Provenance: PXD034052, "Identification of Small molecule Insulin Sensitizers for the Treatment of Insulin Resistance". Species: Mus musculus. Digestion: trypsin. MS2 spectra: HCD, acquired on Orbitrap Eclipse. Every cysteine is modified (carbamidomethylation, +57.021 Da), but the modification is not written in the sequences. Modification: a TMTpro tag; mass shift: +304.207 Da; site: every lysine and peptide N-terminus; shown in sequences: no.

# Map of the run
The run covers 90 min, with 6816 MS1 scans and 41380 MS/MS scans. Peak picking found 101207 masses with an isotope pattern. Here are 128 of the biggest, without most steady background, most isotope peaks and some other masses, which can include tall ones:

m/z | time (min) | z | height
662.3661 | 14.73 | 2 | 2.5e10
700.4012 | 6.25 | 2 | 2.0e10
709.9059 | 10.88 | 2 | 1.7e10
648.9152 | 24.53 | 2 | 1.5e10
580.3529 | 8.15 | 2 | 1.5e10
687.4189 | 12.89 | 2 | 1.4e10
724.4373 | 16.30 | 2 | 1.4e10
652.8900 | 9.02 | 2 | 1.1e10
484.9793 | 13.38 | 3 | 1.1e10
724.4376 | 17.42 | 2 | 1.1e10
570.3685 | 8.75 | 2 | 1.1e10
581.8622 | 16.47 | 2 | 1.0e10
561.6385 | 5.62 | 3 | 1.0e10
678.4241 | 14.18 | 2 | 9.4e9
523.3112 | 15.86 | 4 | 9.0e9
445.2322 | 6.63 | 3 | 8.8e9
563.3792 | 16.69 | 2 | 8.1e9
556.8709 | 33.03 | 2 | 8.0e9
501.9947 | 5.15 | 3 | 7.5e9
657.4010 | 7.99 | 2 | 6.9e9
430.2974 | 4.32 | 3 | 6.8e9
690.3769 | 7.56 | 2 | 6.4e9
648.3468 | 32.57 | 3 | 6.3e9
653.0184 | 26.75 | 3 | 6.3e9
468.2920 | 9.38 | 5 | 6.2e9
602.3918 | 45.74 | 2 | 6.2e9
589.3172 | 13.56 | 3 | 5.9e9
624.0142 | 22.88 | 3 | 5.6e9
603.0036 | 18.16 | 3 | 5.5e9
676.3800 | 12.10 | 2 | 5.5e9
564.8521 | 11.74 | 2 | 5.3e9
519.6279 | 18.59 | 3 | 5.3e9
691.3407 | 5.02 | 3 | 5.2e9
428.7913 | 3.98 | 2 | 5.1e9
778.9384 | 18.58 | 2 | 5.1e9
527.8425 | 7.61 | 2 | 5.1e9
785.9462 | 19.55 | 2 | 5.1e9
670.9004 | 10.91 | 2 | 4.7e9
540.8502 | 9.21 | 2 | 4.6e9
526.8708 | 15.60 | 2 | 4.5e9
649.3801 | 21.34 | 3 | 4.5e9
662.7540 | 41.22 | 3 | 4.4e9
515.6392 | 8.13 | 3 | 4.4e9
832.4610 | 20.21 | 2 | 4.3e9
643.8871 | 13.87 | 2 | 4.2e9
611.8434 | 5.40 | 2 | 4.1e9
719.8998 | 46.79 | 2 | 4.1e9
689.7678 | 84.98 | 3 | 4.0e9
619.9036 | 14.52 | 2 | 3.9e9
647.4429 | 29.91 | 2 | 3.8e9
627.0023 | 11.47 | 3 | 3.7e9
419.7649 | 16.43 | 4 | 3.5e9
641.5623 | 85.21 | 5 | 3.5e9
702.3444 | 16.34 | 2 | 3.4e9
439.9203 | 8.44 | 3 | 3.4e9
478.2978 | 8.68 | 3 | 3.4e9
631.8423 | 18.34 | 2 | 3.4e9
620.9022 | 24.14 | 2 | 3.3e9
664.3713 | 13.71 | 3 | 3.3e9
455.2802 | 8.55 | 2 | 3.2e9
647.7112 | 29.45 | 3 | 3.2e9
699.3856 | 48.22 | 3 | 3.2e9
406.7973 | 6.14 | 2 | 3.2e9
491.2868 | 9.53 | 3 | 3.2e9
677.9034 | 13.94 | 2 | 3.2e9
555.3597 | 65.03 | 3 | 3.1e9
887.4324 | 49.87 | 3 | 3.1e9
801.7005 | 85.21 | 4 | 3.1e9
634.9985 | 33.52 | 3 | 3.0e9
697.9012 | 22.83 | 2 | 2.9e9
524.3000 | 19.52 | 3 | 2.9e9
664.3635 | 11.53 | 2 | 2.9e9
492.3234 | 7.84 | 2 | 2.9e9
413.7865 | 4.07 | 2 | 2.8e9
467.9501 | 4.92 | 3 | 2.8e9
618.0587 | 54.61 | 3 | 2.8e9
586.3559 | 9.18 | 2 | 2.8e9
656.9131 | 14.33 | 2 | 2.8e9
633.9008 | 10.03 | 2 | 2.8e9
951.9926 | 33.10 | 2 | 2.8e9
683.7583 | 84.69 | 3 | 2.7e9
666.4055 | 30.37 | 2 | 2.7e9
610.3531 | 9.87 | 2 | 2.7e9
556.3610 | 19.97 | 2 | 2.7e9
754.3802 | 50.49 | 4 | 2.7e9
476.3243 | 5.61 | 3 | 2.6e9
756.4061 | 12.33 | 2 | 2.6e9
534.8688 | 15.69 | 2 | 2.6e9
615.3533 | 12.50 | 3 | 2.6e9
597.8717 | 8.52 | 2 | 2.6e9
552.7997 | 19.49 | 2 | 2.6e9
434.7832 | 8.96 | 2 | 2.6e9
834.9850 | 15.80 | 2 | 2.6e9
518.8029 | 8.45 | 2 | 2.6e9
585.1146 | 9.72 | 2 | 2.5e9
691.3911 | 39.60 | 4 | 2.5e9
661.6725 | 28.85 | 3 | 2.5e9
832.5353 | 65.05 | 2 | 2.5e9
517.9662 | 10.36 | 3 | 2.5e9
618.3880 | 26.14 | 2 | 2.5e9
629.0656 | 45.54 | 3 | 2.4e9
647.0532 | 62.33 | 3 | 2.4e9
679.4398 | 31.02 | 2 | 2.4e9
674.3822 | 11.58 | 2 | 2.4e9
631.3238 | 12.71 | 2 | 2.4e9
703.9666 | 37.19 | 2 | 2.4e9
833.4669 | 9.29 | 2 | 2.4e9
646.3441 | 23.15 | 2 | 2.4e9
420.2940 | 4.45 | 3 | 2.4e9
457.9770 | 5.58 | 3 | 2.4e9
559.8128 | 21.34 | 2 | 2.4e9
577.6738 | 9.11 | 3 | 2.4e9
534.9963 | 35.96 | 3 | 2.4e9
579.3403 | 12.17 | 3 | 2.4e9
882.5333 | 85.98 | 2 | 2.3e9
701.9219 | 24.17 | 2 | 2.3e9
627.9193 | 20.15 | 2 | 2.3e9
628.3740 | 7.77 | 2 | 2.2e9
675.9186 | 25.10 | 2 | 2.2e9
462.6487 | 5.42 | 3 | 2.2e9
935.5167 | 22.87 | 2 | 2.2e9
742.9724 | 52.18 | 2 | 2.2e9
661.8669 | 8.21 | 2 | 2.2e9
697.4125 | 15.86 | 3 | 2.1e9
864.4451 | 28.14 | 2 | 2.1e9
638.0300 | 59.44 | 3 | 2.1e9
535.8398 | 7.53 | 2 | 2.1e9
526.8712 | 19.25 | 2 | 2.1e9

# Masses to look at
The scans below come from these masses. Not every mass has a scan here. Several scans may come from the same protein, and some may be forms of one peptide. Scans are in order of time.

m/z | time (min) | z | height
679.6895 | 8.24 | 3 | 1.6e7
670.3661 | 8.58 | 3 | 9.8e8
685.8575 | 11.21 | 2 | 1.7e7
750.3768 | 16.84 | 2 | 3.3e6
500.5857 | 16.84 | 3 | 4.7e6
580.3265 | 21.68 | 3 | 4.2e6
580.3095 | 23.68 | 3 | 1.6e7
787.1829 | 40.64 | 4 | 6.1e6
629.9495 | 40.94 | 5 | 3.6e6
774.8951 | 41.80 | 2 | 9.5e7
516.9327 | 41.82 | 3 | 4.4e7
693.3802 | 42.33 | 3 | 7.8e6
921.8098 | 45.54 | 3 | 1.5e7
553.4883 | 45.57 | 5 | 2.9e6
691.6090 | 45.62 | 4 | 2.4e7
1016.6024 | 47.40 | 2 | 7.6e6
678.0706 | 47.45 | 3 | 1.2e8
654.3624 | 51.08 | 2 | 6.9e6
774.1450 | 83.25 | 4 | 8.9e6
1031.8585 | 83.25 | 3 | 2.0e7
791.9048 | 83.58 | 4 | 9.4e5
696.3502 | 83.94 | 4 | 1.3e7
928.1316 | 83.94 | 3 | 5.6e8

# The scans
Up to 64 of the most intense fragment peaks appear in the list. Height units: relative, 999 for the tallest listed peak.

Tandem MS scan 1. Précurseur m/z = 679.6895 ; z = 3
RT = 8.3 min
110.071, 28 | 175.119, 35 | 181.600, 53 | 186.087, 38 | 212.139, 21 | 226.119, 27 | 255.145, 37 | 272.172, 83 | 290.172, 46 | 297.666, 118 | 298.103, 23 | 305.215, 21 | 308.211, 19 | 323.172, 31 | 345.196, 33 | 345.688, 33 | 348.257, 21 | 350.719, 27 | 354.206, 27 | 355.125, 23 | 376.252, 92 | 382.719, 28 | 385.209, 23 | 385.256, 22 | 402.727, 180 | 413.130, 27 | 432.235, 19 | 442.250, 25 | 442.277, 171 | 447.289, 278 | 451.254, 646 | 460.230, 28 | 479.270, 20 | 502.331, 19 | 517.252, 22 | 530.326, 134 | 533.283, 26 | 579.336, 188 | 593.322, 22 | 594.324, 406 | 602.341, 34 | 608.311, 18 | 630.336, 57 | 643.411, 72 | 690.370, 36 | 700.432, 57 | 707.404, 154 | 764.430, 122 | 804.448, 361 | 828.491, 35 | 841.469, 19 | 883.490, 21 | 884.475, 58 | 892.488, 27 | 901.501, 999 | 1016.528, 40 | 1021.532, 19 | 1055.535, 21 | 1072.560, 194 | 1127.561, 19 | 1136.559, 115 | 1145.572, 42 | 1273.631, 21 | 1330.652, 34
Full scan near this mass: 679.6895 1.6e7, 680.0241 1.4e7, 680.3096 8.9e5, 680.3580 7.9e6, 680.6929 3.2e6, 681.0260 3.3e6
Best match: AAM(+15.99)LGQEDPPQHGLPR [99%]
From: Fatty acid synthase (Fasn, P19096)
Fragment annotation:
y_1	175.12
y_2	272.17
y_3	385.26
y_4	442.28
y_5	579.34
y_5^2	290.17
y_7	804.45
y_7^2	402.73
y_8	901.50
y_8^2	451.25
y_9	1016.53
y_10	1145.57
y_11	1273.63
b_1	376.25
b_2	447.29
b_3	594.32
b_4	707.40
b_5	764.43
b_6	892.49
b_7	1021.53
b_8	1136.56
y_2-NH3	255.15
y_6-NH3	690.37
y_6-NH3^2	345.69
y_8-NH3	884.48
y_10-H2O	1127.56
b_3-CH4SO	530.33
b_4-CH4SO	643.41
b_5-CH4SO	700.43
b_6-CH4SO	828.49
b_8-CH4SO	1072.56
a_1	348.26
internal GQ	186.09
internal PQ	226.12
internal PPQ	323.17
internal PPQH	460.23
internal PPQHG	517.25
internal PQHGL	533.28
internal PPQHGL	630.34
H immonium	110.07
cleaved tag	305.22

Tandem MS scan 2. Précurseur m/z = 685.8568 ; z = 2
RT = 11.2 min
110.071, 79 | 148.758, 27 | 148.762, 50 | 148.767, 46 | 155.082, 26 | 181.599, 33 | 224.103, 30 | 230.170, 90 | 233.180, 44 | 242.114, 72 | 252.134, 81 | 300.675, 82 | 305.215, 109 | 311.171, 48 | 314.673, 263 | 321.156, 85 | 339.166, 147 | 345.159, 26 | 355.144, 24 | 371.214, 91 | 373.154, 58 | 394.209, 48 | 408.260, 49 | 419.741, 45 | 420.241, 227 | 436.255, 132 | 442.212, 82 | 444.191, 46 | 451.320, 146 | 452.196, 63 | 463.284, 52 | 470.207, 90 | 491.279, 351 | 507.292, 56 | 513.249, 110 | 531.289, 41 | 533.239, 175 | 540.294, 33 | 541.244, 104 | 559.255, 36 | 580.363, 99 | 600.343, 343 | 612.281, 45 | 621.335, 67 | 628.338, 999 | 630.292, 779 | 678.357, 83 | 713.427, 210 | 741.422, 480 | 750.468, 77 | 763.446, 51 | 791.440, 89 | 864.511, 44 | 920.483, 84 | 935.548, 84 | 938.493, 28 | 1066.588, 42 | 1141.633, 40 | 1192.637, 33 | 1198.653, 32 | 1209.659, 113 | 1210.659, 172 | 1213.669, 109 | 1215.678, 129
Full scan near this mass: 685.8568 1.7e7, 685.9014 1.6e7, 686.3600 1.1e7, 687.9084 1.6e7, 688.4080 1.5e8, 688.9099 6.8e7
Best match: DAHLPPGSMAA [99%]
From: Fatty acid synthase (Fasn, P19096)
Fragment annotation:
y_6	533.24
y_7	630.29
b_1	420.24
b_2	491.28
b_3	628.34
b_4	741.42
b_5^2	419.74
b_8^2	540.29
y_7-H2O	612.28
b_8-H2O^2	531.29
a_2	463.28
a_3	600.34
a_4	713.43
internal PG	155.08
internal PGS-H2O	224.10
internal PGS	242.11
internal PPG	252.13
internal PPGS	339.17
internal PGSM	373.15
internal PGSMA	444.19
internal PPGSM	470.21
internal PPGSMA	541.24
H immonium	110.07
cleaved tag	305.22

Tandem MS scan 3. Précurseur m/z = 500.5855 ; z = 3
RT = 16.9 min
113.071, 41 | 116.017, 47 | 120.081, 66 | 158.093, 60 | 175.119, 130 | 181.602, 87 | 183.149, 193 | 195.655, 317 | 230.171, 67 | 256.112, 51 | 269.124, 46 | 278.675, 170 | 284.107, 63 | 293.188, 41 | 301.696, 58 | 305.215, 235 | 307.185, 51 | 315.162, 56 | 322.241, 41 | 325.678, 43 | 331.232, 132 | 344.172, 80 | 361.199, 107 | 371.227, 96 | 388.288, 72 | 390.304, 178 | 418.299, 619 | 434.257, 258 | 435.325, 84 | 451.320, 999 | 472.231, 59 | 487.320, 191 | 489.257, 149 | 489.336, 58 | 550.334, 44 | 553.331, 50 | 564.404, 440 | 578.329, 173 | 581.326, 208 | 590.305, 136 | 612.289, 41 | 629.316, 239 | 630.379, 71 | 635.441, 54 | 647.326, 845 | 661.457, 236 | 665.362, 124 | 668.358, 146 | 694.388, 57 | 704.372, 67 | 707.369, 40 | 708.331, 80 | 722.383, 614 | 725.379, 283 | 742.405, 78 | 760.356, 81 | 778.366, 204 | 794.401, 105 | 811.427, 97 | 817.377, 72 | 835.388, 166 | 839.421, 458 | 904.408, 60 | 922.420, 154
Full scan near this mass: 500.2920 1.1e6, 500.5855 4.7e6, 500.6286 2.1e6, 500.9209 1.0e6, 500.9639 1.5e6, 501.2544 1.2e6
Best match: ICSGMGTQWR [99%]
From: Fatty acid synthase (Fasn, P19096)
Fragment annotation:
y_1	175.12
y_2	361.20
y_3	489.26
y_4	590.31
y_5	647.33
y_6	778.37
y_7	835.39
y_8	922.42
b_1	418.30
b_2	578.33
b_3	665.36
b_4	722.38
y_1-NH3	158.09
y_2-NH3	344.17
y_3-NH3	472.23
y_5-H2O	629.32
y_5-H2O^2	315.16
y_6-H2O	760.36
y_7-H2O	817.38
y_8-H2O	904.41
b_4-H2O	704.37
a_1	390.30
a_2	550.33
a_4	694.39
cleaved tag	305.22

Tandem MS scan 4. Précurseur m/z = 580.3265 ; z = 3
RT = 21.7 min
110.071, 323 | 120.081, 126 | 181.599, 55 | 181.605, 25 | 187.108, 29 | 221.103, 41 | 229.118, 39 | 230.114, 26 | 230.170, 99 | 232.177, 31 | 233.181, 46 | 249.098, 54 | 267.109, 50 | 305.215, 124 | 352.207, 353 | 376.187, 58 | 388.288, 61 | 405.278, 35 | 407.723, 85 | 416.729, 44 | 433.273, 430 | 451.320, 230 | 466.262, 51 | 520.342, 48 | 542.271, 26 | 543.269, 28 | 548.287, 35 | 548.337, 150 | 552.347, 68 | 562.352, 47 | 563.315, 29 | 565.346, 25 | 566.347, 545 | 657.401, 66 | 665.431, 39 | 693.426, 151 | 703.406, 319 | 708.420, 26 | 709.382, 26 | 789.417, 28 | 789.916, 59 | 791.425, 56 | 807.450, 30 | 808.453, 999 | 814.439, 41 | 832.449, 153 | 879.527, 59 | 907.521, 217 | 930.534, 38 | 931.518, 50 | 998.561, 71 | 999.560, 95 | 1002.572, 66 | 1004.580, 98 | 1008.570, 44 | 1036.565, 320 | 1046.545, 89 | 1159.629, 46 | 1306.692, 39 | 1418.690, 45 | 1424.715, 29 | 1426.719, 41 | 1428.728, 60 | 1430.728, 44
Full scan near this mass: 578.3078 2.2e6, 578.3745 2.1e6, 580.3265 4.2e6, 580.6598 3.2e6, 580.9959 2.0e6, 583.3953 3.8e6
Best match: QFLDVEHS(+27.99)K [90%]
From: Fatty acid synthase (Fasn, P19096)
Fragment annotation:
y_1	451.32
y_2	566.35
y_3	703.41
y_3^2	352.21
y_4	832.45
y_4^2	416.73
y_5	931.52
y_5^2	466.26
y_6	1046.55
y_7	1159.63
y_8	1306.69
b_1	433.27
b_3	693.43
b_4	808.45
b_5	907.52
b_6	1036.57
y_2-H2O	548.34
y_4-H2O	814.44
y_4-H2O^2	407.72
b_2-NH3	563.32
b_4-NH3	791.43
a_1	405.28
a_2	552.35
a_3	665.43
a_5	879.53
a_6	1008.57
internal LD	229.12
internal EH-H2O	249.10
internal EH	267.11
internal FLD	376.19
H immonium	110.07
F immonium	120.08
cleaved tag	305.22

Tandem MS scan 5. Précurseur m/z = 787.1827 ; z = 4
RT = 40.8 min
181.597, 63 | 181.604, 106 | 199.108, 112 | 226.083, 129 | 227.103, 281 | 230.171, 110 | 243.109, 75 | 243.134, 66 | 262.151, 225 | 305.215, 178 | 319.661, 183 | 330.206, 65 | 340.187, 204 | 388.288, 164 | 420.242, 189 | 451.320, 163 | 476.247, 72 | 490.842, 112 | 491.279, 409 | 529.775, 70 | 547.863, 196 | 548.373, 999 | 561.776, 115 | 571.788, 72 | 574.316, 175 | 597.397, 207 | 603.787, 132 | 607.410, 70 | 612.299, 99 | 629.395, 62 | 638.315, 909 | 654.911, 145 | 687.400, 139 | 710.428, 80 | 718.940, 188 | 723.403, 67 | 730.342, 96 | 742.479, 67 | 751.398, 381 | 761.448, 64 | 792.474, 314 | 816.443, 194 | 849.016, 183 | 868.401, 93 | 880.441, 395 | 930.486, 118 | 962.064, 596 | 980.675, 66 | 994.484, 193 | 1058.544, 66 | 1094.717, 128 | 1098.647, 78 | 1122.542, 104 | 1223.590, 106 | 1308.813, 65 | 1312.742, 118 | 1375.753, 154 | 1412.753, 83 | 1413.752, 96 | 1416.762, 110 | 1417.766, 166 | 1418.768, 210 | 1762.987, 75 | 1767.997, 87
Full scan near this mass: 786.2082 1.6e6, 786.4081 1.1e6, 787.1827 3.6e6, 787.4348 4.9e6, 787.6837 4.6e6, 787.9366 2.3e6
Best match: DAM(+15.99)LENQTPELFQDVNKPK [99%]
From: Fatty acid synthase (Fasn, P19096)
Fragment annotation:
y_1	451.32
y_2	548.37
y_3	980.68
y_3^2	490.84
y_4	1094.72
y_4^2	547.86
y_5^2	597.40
y_6	1308.81
y_6^2	654.91
y_7^2	718.94
y_8^2	792.47
y_9^2	849.02
y_11^2	962.06
b_1	420.24
b_2	491.28
b_3	638.32
b_4	751.40
b_5	880.44
b_6	994.48
b_7	1122.54
b_8	1223.59
y_7-NH3^2	710.43
b_3-CH4SO	574.32
b_4-CH4SO	687.40
b_5-CH4SO	816.44
b_6-CH4SO	930.49
b_7-CH4SO	1058.54
a_4	723.40
internal TP	199.11
internal PE	227.10
internal NQ	243.11
internal LE	243.13
internal PEL	340.19
internal PELFQD	730.34
internal DVNK	761.45
cleaved tag	305.22

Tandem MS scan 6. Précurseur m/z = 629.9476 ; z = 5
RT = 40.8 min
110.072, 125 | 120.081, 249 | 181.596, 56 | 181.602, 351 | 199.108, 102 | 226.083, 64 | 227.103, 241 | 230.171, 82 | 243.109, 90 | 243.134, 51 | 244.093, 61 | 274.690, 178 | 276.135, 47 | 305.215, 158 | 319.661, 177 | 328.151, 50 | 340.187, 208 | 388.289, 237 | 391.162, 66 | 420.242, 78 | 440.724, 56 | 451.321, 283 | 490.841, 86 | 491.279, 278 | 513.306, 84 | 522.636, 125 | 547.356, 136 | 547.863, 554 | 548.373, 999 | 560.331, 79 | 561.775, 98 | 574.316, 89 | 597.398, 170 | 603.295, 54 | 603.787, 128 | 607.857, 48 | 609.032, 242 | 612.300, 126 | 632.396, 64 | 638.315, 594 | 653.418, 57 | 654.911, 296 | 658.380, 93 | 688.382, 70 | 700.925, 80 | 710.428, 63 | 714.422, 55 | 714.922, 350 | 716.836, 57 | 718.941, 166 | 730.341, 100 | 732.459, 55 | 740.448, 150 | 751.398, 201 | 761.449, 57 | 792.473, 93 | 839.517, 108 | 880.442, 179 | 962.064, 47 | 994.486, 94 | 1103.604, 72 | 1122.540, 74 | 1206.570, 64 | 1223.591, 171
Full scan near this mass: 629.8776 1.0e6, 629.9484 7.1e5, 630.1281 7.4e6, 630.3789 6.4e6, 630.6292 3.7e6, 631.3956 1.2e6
Same neutral mass as scan 5, in a different charge state and at about the same time. Shared peaks include that scan's y_2, y_3^2, y_4^2, y_5^2, y_6^2, y_7^2, y_8^2 and y_11^2.
Best match: DAM(+15.99)LENQTPELFQDVNKPK [99%]
From: Fatty acid synthase (Fasn, P19096)
Fragment annotation:
y_1	451.32
y_2	548.37
y_2^2	274.69
y_3^2	490.84
y_4^2	547.86
y_5^2	597.40
y_6^2	654.91
y_7^2	718.94
y_8^2	792.47
y_11^2	962.06
b_1	420.24
b_2	491.28
b_3	638.32
b_4	751.40
b_5	880.44
b_6	994.49
b_7	1122.54
b_8	1223.59
y_7-NH3^2	710.43
b_3-CH4SO	574.32
b_8-NH3	1206.57
internal TP	199.11
internal EN-H2O	226.08
internal PE	227.10
internal NQ	243.11
internal LE	243.13
internal EN	244.09
internal FQ	276.14
internal TPE	328.15
internal PEL	340.19
internal FQD	391.16
internal NK	547.36
internal PELFQD	730.34
internal DVNK	761.45
F immonium	120.08
cleaved tag	305.22

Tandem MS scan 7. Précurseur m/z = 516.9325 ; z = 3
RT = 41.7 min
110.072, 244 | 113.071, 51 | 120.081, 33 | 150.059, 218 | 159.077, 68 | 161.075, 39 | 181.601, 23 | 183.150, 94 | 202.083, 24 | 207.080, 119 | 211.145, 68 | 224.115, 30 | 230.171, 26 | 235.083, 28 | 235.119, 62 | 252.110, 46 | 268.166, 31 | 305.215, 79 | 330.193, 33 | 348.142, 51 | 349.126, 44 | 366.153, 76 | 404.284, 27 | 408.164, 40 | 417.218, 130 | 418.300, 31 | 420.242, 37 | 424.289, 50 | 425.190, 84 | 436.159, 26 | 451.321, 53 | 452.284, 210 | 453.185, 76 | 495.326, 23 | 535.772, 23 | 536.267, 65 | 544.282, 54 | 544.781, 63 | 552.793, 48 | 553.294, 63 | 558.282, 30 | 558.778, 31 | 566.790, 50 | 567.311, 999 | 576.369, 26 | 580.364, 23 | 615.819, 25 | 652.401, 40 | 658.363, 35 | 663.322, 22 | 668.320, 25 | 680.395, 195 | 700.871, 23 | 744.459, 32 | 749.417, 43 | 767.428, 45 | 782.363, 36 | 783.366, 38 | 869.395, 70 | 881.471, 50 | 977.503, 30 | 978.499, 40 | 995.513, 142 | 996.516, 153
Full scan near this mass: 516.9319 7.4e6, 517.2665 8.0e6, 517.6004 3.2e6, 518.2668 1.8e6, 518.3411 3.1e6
Best match: FDLSNNHPLGM [99%]
From: Fatty acid synthase (Fasn, P19096)
Fragment annotation:
y_1	150.06
y_2	207.08
y_4	417.22
y_6	668.32
y_7	782.36
y_8	869.40
b_1	452.28
b_2	567.31
b_3	680.40
b_4	767.43
b_5	881.47
b_6	995.51
b_7^2	566.79
b_4-H2O	749.42
b_6-H2O	977.50
b_7-NH3^2	558.28
a_1	424.29
a_3	652.40
internal PL-CO	183.15
internal SN	202.08
internal PL	211.15
internal NH-CO	224.12
internal HP	235.12
internal NH	252.11
internal PLG	268.17
internal NNH	366.15
internal SNNH	453.19
H immonium	110.07
F immonium	120.08
cleaved tag	305.22
b_6 isotope	996.52

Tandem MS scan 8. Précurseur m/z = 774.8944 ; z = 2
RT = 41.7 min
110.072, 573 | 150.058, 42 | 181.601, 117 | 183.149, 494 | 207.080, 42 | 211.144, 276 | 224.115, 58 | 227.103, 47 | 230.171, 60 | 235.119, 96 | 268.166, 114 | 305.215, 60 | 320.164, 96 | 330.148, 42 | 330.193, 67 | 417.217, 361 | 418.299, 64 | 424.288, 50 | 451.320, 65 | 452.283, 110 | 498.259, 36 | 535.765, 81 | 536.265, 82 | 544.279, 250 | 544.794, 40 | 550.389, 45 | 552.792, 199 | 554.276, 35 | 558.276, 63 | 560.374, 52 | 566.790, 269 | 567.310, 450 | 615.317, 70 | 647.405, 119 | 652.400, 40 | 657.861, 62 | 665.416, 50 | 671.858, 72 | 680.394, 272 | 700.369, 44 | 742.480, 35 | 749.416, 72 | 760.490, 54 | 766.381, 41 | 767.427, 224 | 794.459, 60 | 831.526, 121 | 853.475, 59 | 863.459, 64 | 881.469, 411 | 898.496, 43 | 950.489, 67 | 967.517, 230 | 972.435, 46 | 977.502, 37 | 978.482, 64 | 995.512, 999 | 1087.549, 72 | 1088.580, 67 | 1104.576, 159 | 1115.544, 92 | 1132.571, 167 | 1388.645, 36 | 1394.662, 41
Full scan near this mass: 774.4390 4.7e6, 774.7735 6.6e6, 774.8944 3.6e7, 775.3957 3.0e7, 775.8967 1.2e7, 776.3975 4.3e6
The same neutral mass as scan 7, at another charge and at about the same time. Shared peaks include that scan's b_3, b_4, b_5, b_6, b_7^2, y_1, y_2 and y_4.
Best match: FDLSNNHPLGM [99%]
From: Fatty acid synthase (Fasn, P19096)
Fragment annotation:
y_1	150.06
y_2	207.08
y_3	320.16
y_4	417.22
y_5	554.28
b_1	452.28
b_2	567.31
b_3	680.39
b_4	767.43
b_5	881.47
b_6	995.51
b_7	1132.57
b_7^2	566.79
b_8^2	615.32
b_9^2	671.86
b_10^2	700.37
b_4-H2O	749.42
b_5-H2O	863.46
b_6-H2O	977.50
b_6-NH3	978.48
b_7-NH3	1115.54
b_7-NH3^2	558.28
a_1	424.29
a_3	652.40
a_5	853.48
a_6	967.52
a_7	1104.58
parent-NH3^2	766.38
internal PL-CO	183.15
internal PL	211.14
internal HP	235.12
internal PLG	268.17
H immonium	110.07
cleaved tag	305.22

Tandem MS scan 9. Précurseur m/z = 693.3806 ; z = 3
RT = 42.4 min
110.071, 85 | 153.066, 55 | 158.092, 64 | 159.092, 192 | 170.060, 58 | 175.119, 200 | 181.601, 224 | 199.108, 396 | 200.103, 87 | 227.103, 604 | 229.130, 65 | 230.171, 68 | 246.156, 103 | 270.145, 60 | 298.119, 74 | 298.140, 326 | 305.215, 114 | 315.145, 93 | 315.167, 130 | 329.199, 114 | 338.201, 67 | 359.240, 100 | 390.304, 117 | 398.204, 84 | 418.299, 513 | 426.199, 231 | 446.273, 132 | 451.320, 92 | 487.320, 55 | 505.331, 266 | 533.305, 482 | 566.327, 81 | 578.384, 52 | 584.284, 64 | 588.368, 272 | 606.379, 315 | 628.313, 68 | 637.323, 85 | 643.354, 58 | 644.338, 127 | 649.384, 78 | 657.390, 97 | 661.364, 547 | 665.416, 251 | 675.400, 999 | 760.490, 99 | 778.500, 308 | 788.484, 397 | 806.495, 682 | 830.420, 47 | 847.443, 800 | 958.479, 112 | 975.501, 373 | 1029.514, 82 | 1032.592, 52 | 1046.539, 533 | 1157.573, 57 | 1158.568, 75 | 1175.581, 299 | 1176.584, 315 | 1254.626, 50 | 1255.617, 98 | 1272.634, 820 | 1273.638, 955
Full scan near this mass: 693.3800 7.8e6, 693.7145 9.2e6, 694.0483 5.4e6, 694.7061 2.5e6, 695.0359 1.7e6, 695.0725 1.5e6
Best match: LSTSIPEAQWQSSLAR [99%]
From: Fatty acid synthase (Fasn, P19096)
Fragment annotation:
y_1	175.12
y_2	246.16
y_3	359.24
y_4	446.27
y_5	533.31
y_6	661.36
y_7	847.44
y_8	975.50
y_9	1046.54
y_10	1175.58
y_11	1272.63
b_1	418.30
b_2	505.33
b_3	606.38
b_5	806.50
b_7	1032.59
y_1-NH3	158.09
y_2-NH3	229.13
y_6-H2O	643.35
y_6-NH3	644.34
y_7-NH3	830.42
y_8-NH3	958.48
y_9-NH3	1029.51
y_10-H2O	1157.57
y_11-H2O	1254.63
y_11-NH3	1255.62
y_11-NH3^2	628.31
b_2-H2O	487.32
b_3-H2O	588.37
b_4-H2O	675.40
b_5-H2O	788.48
a_1	390.30
a_3	578.38
a_5	778.50
internal PE-CO	199.11
internal AQ	200.10
internal PE	227.10
internal PEA	298.14
internal QW	315.15
internal PEAQ	426.20
W immonium	159.09
cleaved tag	305.22
y_10-H2O isotope	1158.57
y_10 isotope	1176.58
y_11 isotope	1273.64

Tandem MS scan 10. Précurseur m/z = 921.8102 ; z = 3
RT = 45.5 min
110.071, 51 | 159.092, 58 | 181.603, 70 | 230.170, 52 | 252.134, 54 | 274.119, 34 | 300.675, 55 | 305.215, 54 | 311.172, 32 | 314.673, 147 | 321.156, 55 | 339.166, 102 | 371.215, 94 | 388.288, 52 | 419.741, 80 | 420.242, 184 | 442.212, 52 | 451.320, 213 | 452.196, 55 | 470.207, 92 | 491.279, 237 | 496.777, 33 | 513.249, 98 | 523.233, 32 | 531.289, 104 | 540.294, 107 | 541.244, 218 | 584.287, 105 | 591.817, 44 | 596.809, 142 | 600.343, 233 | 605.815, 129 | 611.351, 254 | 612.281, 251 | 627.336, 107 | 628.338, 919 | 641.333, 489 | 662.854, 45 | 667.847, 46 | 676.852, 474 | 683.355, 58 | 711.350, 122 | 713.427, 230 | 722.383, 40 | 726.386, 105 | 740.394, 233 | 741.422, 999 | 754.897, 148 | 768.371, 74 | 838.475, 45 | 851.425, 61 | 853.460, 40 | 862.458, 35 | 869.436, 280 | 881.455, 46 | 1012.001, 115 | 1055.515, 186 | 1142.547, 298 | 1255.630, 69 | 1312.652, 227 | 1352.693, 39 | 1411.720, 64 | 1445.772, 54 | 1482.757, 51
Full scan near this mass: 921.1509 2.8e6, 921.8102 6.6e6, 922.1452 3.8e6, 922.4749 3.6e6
Compared with scan 2, the neutral mass is about 1392.71 Da heavier. Shared peaks include scan 2's b_1, b_2, b_3, b_4, b_5^2 and b_8^2.
Best match: DAHLPPGSMAAVGLSWEECK [99%]
From: Fatty acid synthase (Fasn, P19096)
Fragment annotation:
y_1	451.32
y_2	611.35
y_3	740.39
y_4	869.44
y_5	1055.52
y_6	1142.55
y_7	1255.63
y_8	1312.65
y_9	1411.72
y_10	1482.76
y_16^2	1012.00
b_1	420.24
b_2	491.28
b_3	628.34
b_3^2	314.67
b_4	741.42
b_4^2	371.22
b_5	838.48
b_5^2	419.74
b_7^2	496.78
b_8^2	540.29
b_9^2	605.82
b_10^2	641.33
b_11	1352.69
b_11^2	676.85
b_12^2	726.39
b_13^2	754.90
y_3-H2O	722.38
y_4-H2O	851.43
b_8-H2O^2	531.29
b_9-H2O^2	596.81
b_11-H2O^2	667.85
a_3	600.34
a_4	713.43
internal PPG	252.13
internal SW	274.12
internal PPGS	339.17
internal PPGSM	470.21
internal PPGSMA	541.24
H immonium	110.07
W immonium	159.09
cleaved tag	305.22

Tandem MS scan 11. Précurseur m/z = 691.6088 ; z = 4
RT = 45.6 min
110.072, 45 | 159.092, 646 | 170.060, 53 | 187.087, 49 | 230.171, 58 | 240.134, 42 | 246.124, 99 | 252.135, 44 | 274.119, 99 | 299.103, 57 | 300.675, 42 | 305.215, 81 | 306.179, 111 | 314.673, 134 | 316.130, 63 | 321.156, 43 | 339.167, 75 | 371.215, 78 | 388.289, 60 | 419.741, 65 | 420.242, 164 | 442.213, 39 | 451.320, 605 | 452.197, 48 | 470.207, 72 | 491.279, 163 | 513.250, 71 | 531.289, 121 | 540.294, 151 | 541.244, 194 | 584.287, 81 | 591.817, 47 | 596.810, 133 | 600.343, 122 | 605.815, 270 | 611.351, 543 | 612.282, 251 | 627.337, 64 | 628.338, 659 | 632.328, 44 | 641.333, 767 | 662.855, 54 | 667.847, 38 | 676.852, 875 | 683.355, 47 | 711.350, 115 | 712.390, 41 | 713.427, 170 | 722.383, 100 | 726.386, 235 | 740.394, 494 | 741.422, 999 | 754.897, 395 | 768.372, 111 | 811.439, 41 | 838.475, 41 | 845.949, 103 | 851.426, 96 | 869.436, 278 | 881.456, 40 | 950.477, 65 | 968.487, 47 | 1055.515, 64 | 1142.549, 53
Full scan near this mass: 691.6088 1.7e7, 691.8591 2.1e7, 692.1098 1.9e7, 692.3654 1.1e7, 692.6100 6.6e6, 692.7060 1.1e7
The same neutral mass as scan 10, in a different charge state and at about the same time. Recurring here: that scan's b_12^2, b_13^2, y_1, y_2, y_3, y_4, y_5 and y_6.
Best match: DAHLPPGSMAAVGLSWEECK [99%]
From: Fatty acid synthase (Fasn, P19096)
Fragment annotation:
y_1	451.32
y_2	611.35
y_2^2	306.18
y_3	740.39
y_4	869.44
y_5	1055.52
y_6	1142.55
b_1	420.24
b_2	491.28
b_3	628.34
b_3^2	314.67
b_4	741.42
b_4^2	371.22
b_5	838.48
b_5^2	419.74
b_8^2	540.29
b_9^2	605.82
b_10^2	641.33
b_11^2	676.85
b_12^2	726.39
b_13^2	754.90
b_14^2	811.44
y_3-H2O	722.38
y_4-H2O	851.43
b_8-H2O^2	531.29
b_9-H2O^2	596.81
b_10-H2O^2	632.33
b_11-H2O^2	667.85
b_15-H2O^2	845.95
a_3	600.34
a_4	713.43
internal SW-CO	246.12
internal PPG	252.14
internal SW	274.12
internal WE	316.13
internal PPGS	339.17
internal PPGSM	470.21
internal PPGSMA	541.24
H immonium	110.07
W immonium	159.09
cleaved tag	305.22

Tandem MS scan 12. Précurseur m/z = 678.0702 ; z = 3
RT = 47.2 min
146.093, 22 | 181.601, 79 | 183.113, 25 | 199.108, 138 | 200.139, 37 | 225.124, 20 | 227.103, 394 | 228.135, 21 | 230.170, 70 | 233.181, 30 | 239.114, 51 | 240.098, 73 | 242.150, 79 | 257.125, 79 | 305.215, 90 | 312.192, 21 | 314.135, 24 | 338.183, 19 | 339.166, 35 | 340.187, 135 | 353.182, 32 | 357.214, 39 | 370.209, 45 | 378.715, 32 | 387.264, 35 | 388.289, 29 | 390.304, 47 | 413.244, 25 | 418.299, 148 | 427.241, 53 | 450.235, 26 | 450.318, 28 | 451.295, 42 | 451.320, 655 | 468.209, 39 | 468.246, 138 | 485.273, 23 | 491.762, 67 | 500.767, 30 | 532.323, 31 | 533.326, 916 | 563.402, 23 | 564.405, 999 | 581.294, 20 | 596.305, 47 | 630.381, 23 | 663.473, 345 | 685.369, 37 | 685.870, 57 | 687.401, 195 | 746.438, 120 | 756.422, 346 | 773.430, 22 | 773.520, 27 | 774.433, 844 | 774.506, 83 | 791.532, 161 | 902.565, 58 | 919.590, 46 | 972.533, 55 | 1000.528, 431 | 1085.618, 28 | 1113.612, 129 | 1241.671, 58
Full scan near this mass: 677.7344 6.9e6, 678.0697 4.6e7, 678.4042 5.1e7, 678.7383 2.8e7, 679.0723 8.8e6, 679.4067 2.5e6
Best match: LDPGSPELQQVLK [99%]
From: Fatty acid synthase (Fasn, P19096)
Fragment annotation:
y_1	451.32
y_2	564.41
y_3	663.47
y_4	791.53
y_5	919.59
b_1	418.30
b_2	533.33
b_3	630.38
b_4	687.40
b_5	774.43
b_7	1000.53
b_8	1113.61
b_9	1241.67
y_4-H2O	773.52
y_4-NH3	774.51
y_5-NH3	902.57
b_5-H2O	756.42
a_1	390.30
a_5	746.44
a_7	972.53
a_8	1085.62
internal PE-CO	199.11
internal QV-CO	200.14
internal PE	227.10
internal QV	228.14
internal LQ	242.15
internal QQ	257.13
internal SPE	314.14
internal PGSP	339.17
internal PEL	340.19
internal LQQ	370.21
internal PGSPE	468.21
internal PELQ	468.25
internal PGSPEL	581.29
internal PELQQ	596.31
cleaved tag	305.22

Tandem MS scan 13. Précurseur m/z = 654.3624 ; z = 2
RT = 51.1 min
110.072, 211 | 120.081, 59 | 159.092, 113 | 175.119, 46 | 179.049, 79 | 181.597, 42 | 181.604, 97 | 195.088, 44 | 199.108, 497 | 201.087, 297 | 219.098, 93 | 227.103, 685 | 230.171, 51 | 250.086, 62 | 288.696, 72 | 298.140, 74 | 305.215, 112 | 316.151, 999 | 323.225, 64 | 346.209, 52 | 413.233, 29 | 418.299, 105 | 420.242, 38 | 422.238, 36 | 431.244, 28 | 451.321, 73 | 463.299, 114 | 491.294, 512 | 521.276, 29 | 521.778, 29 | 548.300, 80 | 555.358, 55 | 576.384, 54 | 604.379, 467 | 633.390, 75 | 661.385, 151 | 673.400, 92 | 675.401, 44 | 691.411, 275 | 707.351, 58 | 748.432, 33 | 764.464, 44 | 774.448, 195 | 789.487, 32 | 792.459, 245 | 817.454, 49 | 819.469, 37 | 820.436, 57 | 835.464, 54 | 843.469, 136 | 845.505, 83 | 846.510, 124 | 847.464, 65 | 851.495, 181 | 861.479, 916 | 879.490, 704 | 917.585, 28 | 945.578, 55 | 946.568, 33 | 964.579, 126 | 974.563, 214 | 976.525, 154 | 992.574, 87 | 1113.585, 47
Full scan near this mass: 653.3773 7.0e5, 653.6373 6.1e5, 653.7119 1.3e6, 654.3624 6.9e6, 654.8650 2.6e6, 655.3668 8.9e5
Best match: WLSTSIPEA [99%]
From: Fatty acid synthase (Fasn, P19096)
Fragment annotation:
y_2	219.10
y_3	316.15
b_1	491.29
b_2	604.38
b_3	691.41
b_4	792.46
b_5	879.49
b_6	992.57
y_2-H2O	201.09
y_3-H2O	298.14
b_3-H2O	673.40
b_4-H2O	774.45
b_5-H2O	861.48
b_6-H2O	974.56
a_1	463.30
a_2	576.38
a_4	764.46
a_5	851.50
a_6	964.58
internal PE-CO	199.11
internal PE	227.10
W immonium	159.09
cleaved tag	305.22

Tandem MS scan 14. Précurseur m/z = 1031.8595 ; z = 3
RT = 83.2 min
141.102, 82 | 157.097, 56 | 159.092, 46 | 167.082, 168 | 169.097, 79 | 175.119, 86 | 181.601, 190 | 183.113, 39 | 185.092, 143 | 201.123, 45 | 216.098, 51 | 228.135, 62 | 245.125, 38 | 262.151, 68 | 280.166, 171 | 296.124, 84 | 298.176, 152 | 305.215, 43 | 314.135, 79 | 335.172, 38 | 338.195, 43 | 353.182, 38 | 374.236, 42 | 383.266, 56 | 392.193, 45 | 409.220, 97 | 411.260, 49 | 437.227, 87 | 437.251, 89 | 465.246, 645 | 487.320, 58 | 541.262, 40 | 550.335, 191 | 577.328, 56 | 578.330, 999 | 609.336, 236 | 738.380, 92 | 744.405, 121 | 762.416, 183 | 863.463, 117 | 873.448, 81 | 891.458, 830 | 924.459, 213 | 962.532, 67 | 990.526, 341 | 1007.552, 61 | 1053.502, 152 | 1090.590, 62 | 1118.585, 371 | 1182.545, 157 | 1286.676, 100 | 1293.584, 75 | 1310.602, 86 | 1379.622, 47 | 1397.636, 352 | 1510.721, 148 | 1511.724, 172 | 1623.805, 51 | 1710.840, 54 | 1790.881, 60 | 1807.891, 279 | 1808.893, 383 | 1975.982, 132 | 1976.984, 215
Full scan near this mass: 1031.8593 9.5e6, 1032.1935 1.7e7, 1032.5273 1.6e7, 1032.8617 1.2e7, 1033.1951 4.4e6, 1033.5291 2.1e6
Best match: CLPSEVQPAPSLLSQEEWESLFSR [99%]
From: Fatty acid synthase (Fasn, P19096)
Fragment annotation:
y_1	175.12
y_2	262.15
y_3	409.22
y_5	609.34
y_6	738.38
y_7	924.46
y_8	1053.50
y_9	1182.55
y_10	1310.60
y_11	1397.64
y_12	1510.72
y_13	1623.81
y_14	1710.84
y_15	1807.89
y_17	1975.98
b_1	465.25
b_2	578.33
b_4	762.42
b_5	891.46
b_6	990.53
b_7	1118.59
b_9	1286.68
y_2-NH3	245.13
y_3-NH3	392.19
y_10-NH3	1293.58
y_11-H2O	1379.62
b_4-H2O	744.41
b_5-H2O	873.45
a_1	437.25
a_2	550.34
a_5	863.46
a_6	962.53
a_7	1090.59
internal PA-CO	141.10
internal PS-CO	157.10
internal PS-H2O	167.08
internal PA	169.10
internal SL-H2O	183.11
internal PS	185.09
internal SL	201.12
internal SQ	216.10
internal VQ	228.14
internal LPS-H2O	280.17
internal PSE-H2O	296.12
internal LPS	298.18
internal PSE	314.14
internal PAPS	353.18
internal PSLL	411.26
internal PSEVQ	541.26
W immonium	159.09
cleaved tag	305.22
y_12 isotope	1511.72
y_15 isotope	1808.89
y_17 isotope	1976.98

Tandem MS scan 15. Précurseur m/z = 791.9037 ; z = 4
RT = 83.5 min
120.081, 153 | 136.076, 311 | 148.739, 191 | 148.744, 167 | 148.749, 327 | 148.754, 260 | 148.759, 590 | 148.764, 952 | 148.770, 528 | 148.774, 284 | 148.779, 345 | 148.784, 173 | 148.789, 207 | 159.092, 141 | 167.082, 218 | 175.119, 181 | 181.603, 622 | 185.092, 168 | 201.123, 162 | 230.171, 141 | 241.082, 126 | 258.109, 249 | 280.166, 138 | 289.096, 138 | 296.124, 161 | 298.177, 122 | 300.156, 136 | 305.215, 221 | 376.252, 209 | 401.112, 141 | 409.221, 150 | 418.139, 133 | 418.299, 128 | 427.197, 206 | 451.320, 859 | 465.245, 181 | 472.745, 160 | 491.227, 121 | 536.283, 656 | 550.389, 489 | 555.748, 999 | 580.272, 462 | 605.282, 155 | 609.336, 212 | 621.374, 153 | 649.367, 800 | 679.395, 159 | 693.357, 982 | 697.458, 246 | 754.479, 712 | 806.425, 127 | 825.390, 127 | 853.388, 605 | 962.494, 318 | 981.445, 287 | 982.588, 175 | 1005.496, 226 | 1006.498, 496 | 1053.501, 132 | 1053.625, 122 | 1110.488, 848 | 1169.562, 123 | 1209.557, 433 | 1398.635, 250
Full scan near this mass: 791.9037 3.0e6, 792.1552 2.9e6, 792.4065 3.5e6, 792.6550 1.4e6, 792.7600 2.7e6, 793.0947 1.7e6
Against scan 14, the neutral mass is about 71.03 Da heavier. The peaks in common include that scan's y_1, y_3, y_5 and y_8. Shifted by that mass: that scan's b_1 to 536.28 (b_2 here), b_2 to 649.37 (b_3 here), b_5 to 962.49 (b_6 here).
Best match: ACLPSEVQPAPSLLSQEEWESLFSR [90%]
From: Fatty acid synthase (Fasn, P19096)
Fragment annotation:
y_1	175.12
y_3	409.22
y_5	609.34
y_8	1053.50
b_1	376.25
b_2	536.28
b_3	649.37
b_6	962.49
a_3	621.37
F immonium	120.08
W immonium	159.09
cleaved tag	305.22

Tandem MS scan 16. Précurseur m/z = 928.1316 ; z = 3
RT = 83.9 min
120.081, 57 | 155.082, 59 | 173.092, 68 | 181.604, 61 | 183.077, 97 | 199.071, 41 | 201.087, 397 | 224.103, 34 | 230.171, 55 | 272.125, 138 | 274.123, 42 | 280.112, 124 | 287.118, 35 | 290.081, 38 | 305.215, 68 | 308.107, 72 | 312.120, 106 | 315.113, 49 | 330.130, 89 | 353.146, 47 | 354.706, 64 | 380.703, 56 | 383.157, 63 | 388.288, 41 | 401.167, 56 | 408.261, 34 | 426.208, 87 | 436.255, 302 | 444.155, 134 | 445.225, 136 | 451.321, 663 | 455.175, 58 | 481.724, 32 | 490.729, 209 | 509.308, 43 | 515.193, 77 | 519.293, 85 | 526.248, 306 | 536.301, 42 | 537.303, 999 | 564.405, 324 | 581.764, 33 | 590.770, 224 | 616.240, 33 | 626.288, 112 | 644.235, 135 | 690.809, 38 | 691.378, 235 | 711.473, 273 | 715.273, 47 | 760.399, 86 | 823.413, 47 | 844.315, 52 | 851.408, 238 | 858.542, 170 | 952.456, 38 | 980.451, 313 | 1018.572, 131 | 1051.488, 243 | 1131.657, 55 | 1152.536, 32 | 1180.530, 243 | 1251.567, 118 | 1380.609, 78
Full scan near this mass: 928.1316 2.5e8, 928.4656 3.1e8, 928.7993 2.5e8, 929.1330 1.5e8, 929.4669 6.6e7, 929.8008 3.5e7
Best match: MTPGCEAEAEAEALCFFIK [99%]
From: Fatty acid synthase (Fasn, P19096)
Fragment annotation:
y_1	451.32
y_2	564.41
y_3	711.47
y_4	858.54
y_5	1018.57
y_6	1131.66
b_1	436.26
b_2	537.30
b_4	691.38
b_5	851.41
b_6	980.45
b_7	1051.49
b_8	1180.53
b_9	1251.57
b_10	1380.61
b_2-H2O	519.29
a_1	408.26
a_2	509.31
a_5	823.41
a_6	952.46
a_8	1152.54
internal PG	155.08
internal EA-CO	173.09
internal EA-H2O	183.08
internal EA	201.09
internal AEA	272.13
internal LC	274.12
internal CF-CO	280.11
internal CE	290.08
internal CF	308.11
internal EAE-H2O	312.12
internal PGC	315.11
internal EAE	330.13
internal EAEA	401.17
internal PGCE	444.16
internal CFF	455.18
internal PGCEA	515.19
internal PGCEAE	644.24
F immonium	120.08
cleaved tag	305.22

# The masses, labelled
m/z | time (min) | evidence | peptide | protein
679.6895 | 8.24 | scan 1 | AAM(+15.99)LGQEDPPQHGLPR | Fasn
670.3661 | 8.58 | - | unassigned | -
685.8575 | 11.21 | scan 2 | DAHLPPGSMAA | Fasn
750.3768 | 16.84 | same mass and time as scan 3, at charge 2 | ICSGMGTQWR | Fasn
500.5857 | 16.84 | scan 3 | ICSGMGTQWR | Fasn
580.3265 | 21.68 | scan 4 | QFLDVEHS(+27.99)K | Fasn
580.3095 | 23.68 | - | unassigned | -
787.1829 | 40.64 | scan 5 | DAM(+15.99)LENQTPELFQDVNKPK | Fasn
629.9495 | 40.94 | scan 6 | DAM(+15.99)LENQTPELFQDVNKPK | Fasn
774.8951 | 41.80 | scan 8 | FDLSNNHPLGM | Fasn
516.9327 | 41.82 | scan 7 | FDLSNNHPLGM | Fasn
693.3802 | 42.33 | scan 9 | LSTSIPEAQWQSSLAR | Fasn
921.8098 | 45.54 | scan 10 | DAHLPPGSMAAVGLSWEECK | Fasn
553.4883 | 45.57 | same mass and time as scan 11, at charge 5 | DAHLPPGSMAAVGLSWEECK | Fasn
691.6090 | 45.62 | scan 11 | DAHLPPGSMAAVGLSWEECK | Fasn
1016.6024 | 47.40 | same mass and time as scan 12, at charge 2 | LDPGSPELQQVLK | Fasn
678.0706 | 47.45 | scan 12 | LDPGSPELQQVLK | Fasn
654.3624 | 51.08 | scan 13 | WLSTSIPEA | Fasn
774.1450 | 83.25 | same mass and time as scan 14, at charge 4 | CLPSEVQPAPSLLSQEEWESLFSR | Fasn
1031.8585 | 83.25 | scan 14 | CLPSEVQPAPSLLSQEEWESLFSR | Fasn
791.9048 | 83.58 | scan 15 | ACLPSEVQPAPSLLSQEEWESLFSR | Fasn
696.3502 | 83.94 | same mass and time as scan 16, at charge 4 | MTPGCEAEAEAEALCFFIK | Fasn
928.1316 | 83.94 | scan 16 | MTPGCEAEAEAEALCFFIK | Fasn

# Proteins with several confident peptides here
- Scans 1, 2, 3, 4, 5, 6, 7, 8, 9, 10, 11, 12, 13, 14, 15 and 16: 13 peptides of Fatty acid synthase (Fasn, P19096). These scans cover residues 495-504, 612-631, 712-728, 1160-1175, 1353-1377, 1479-1491, 1765-1775, 1970-1988 and 2348-2375 of its 2504 residues.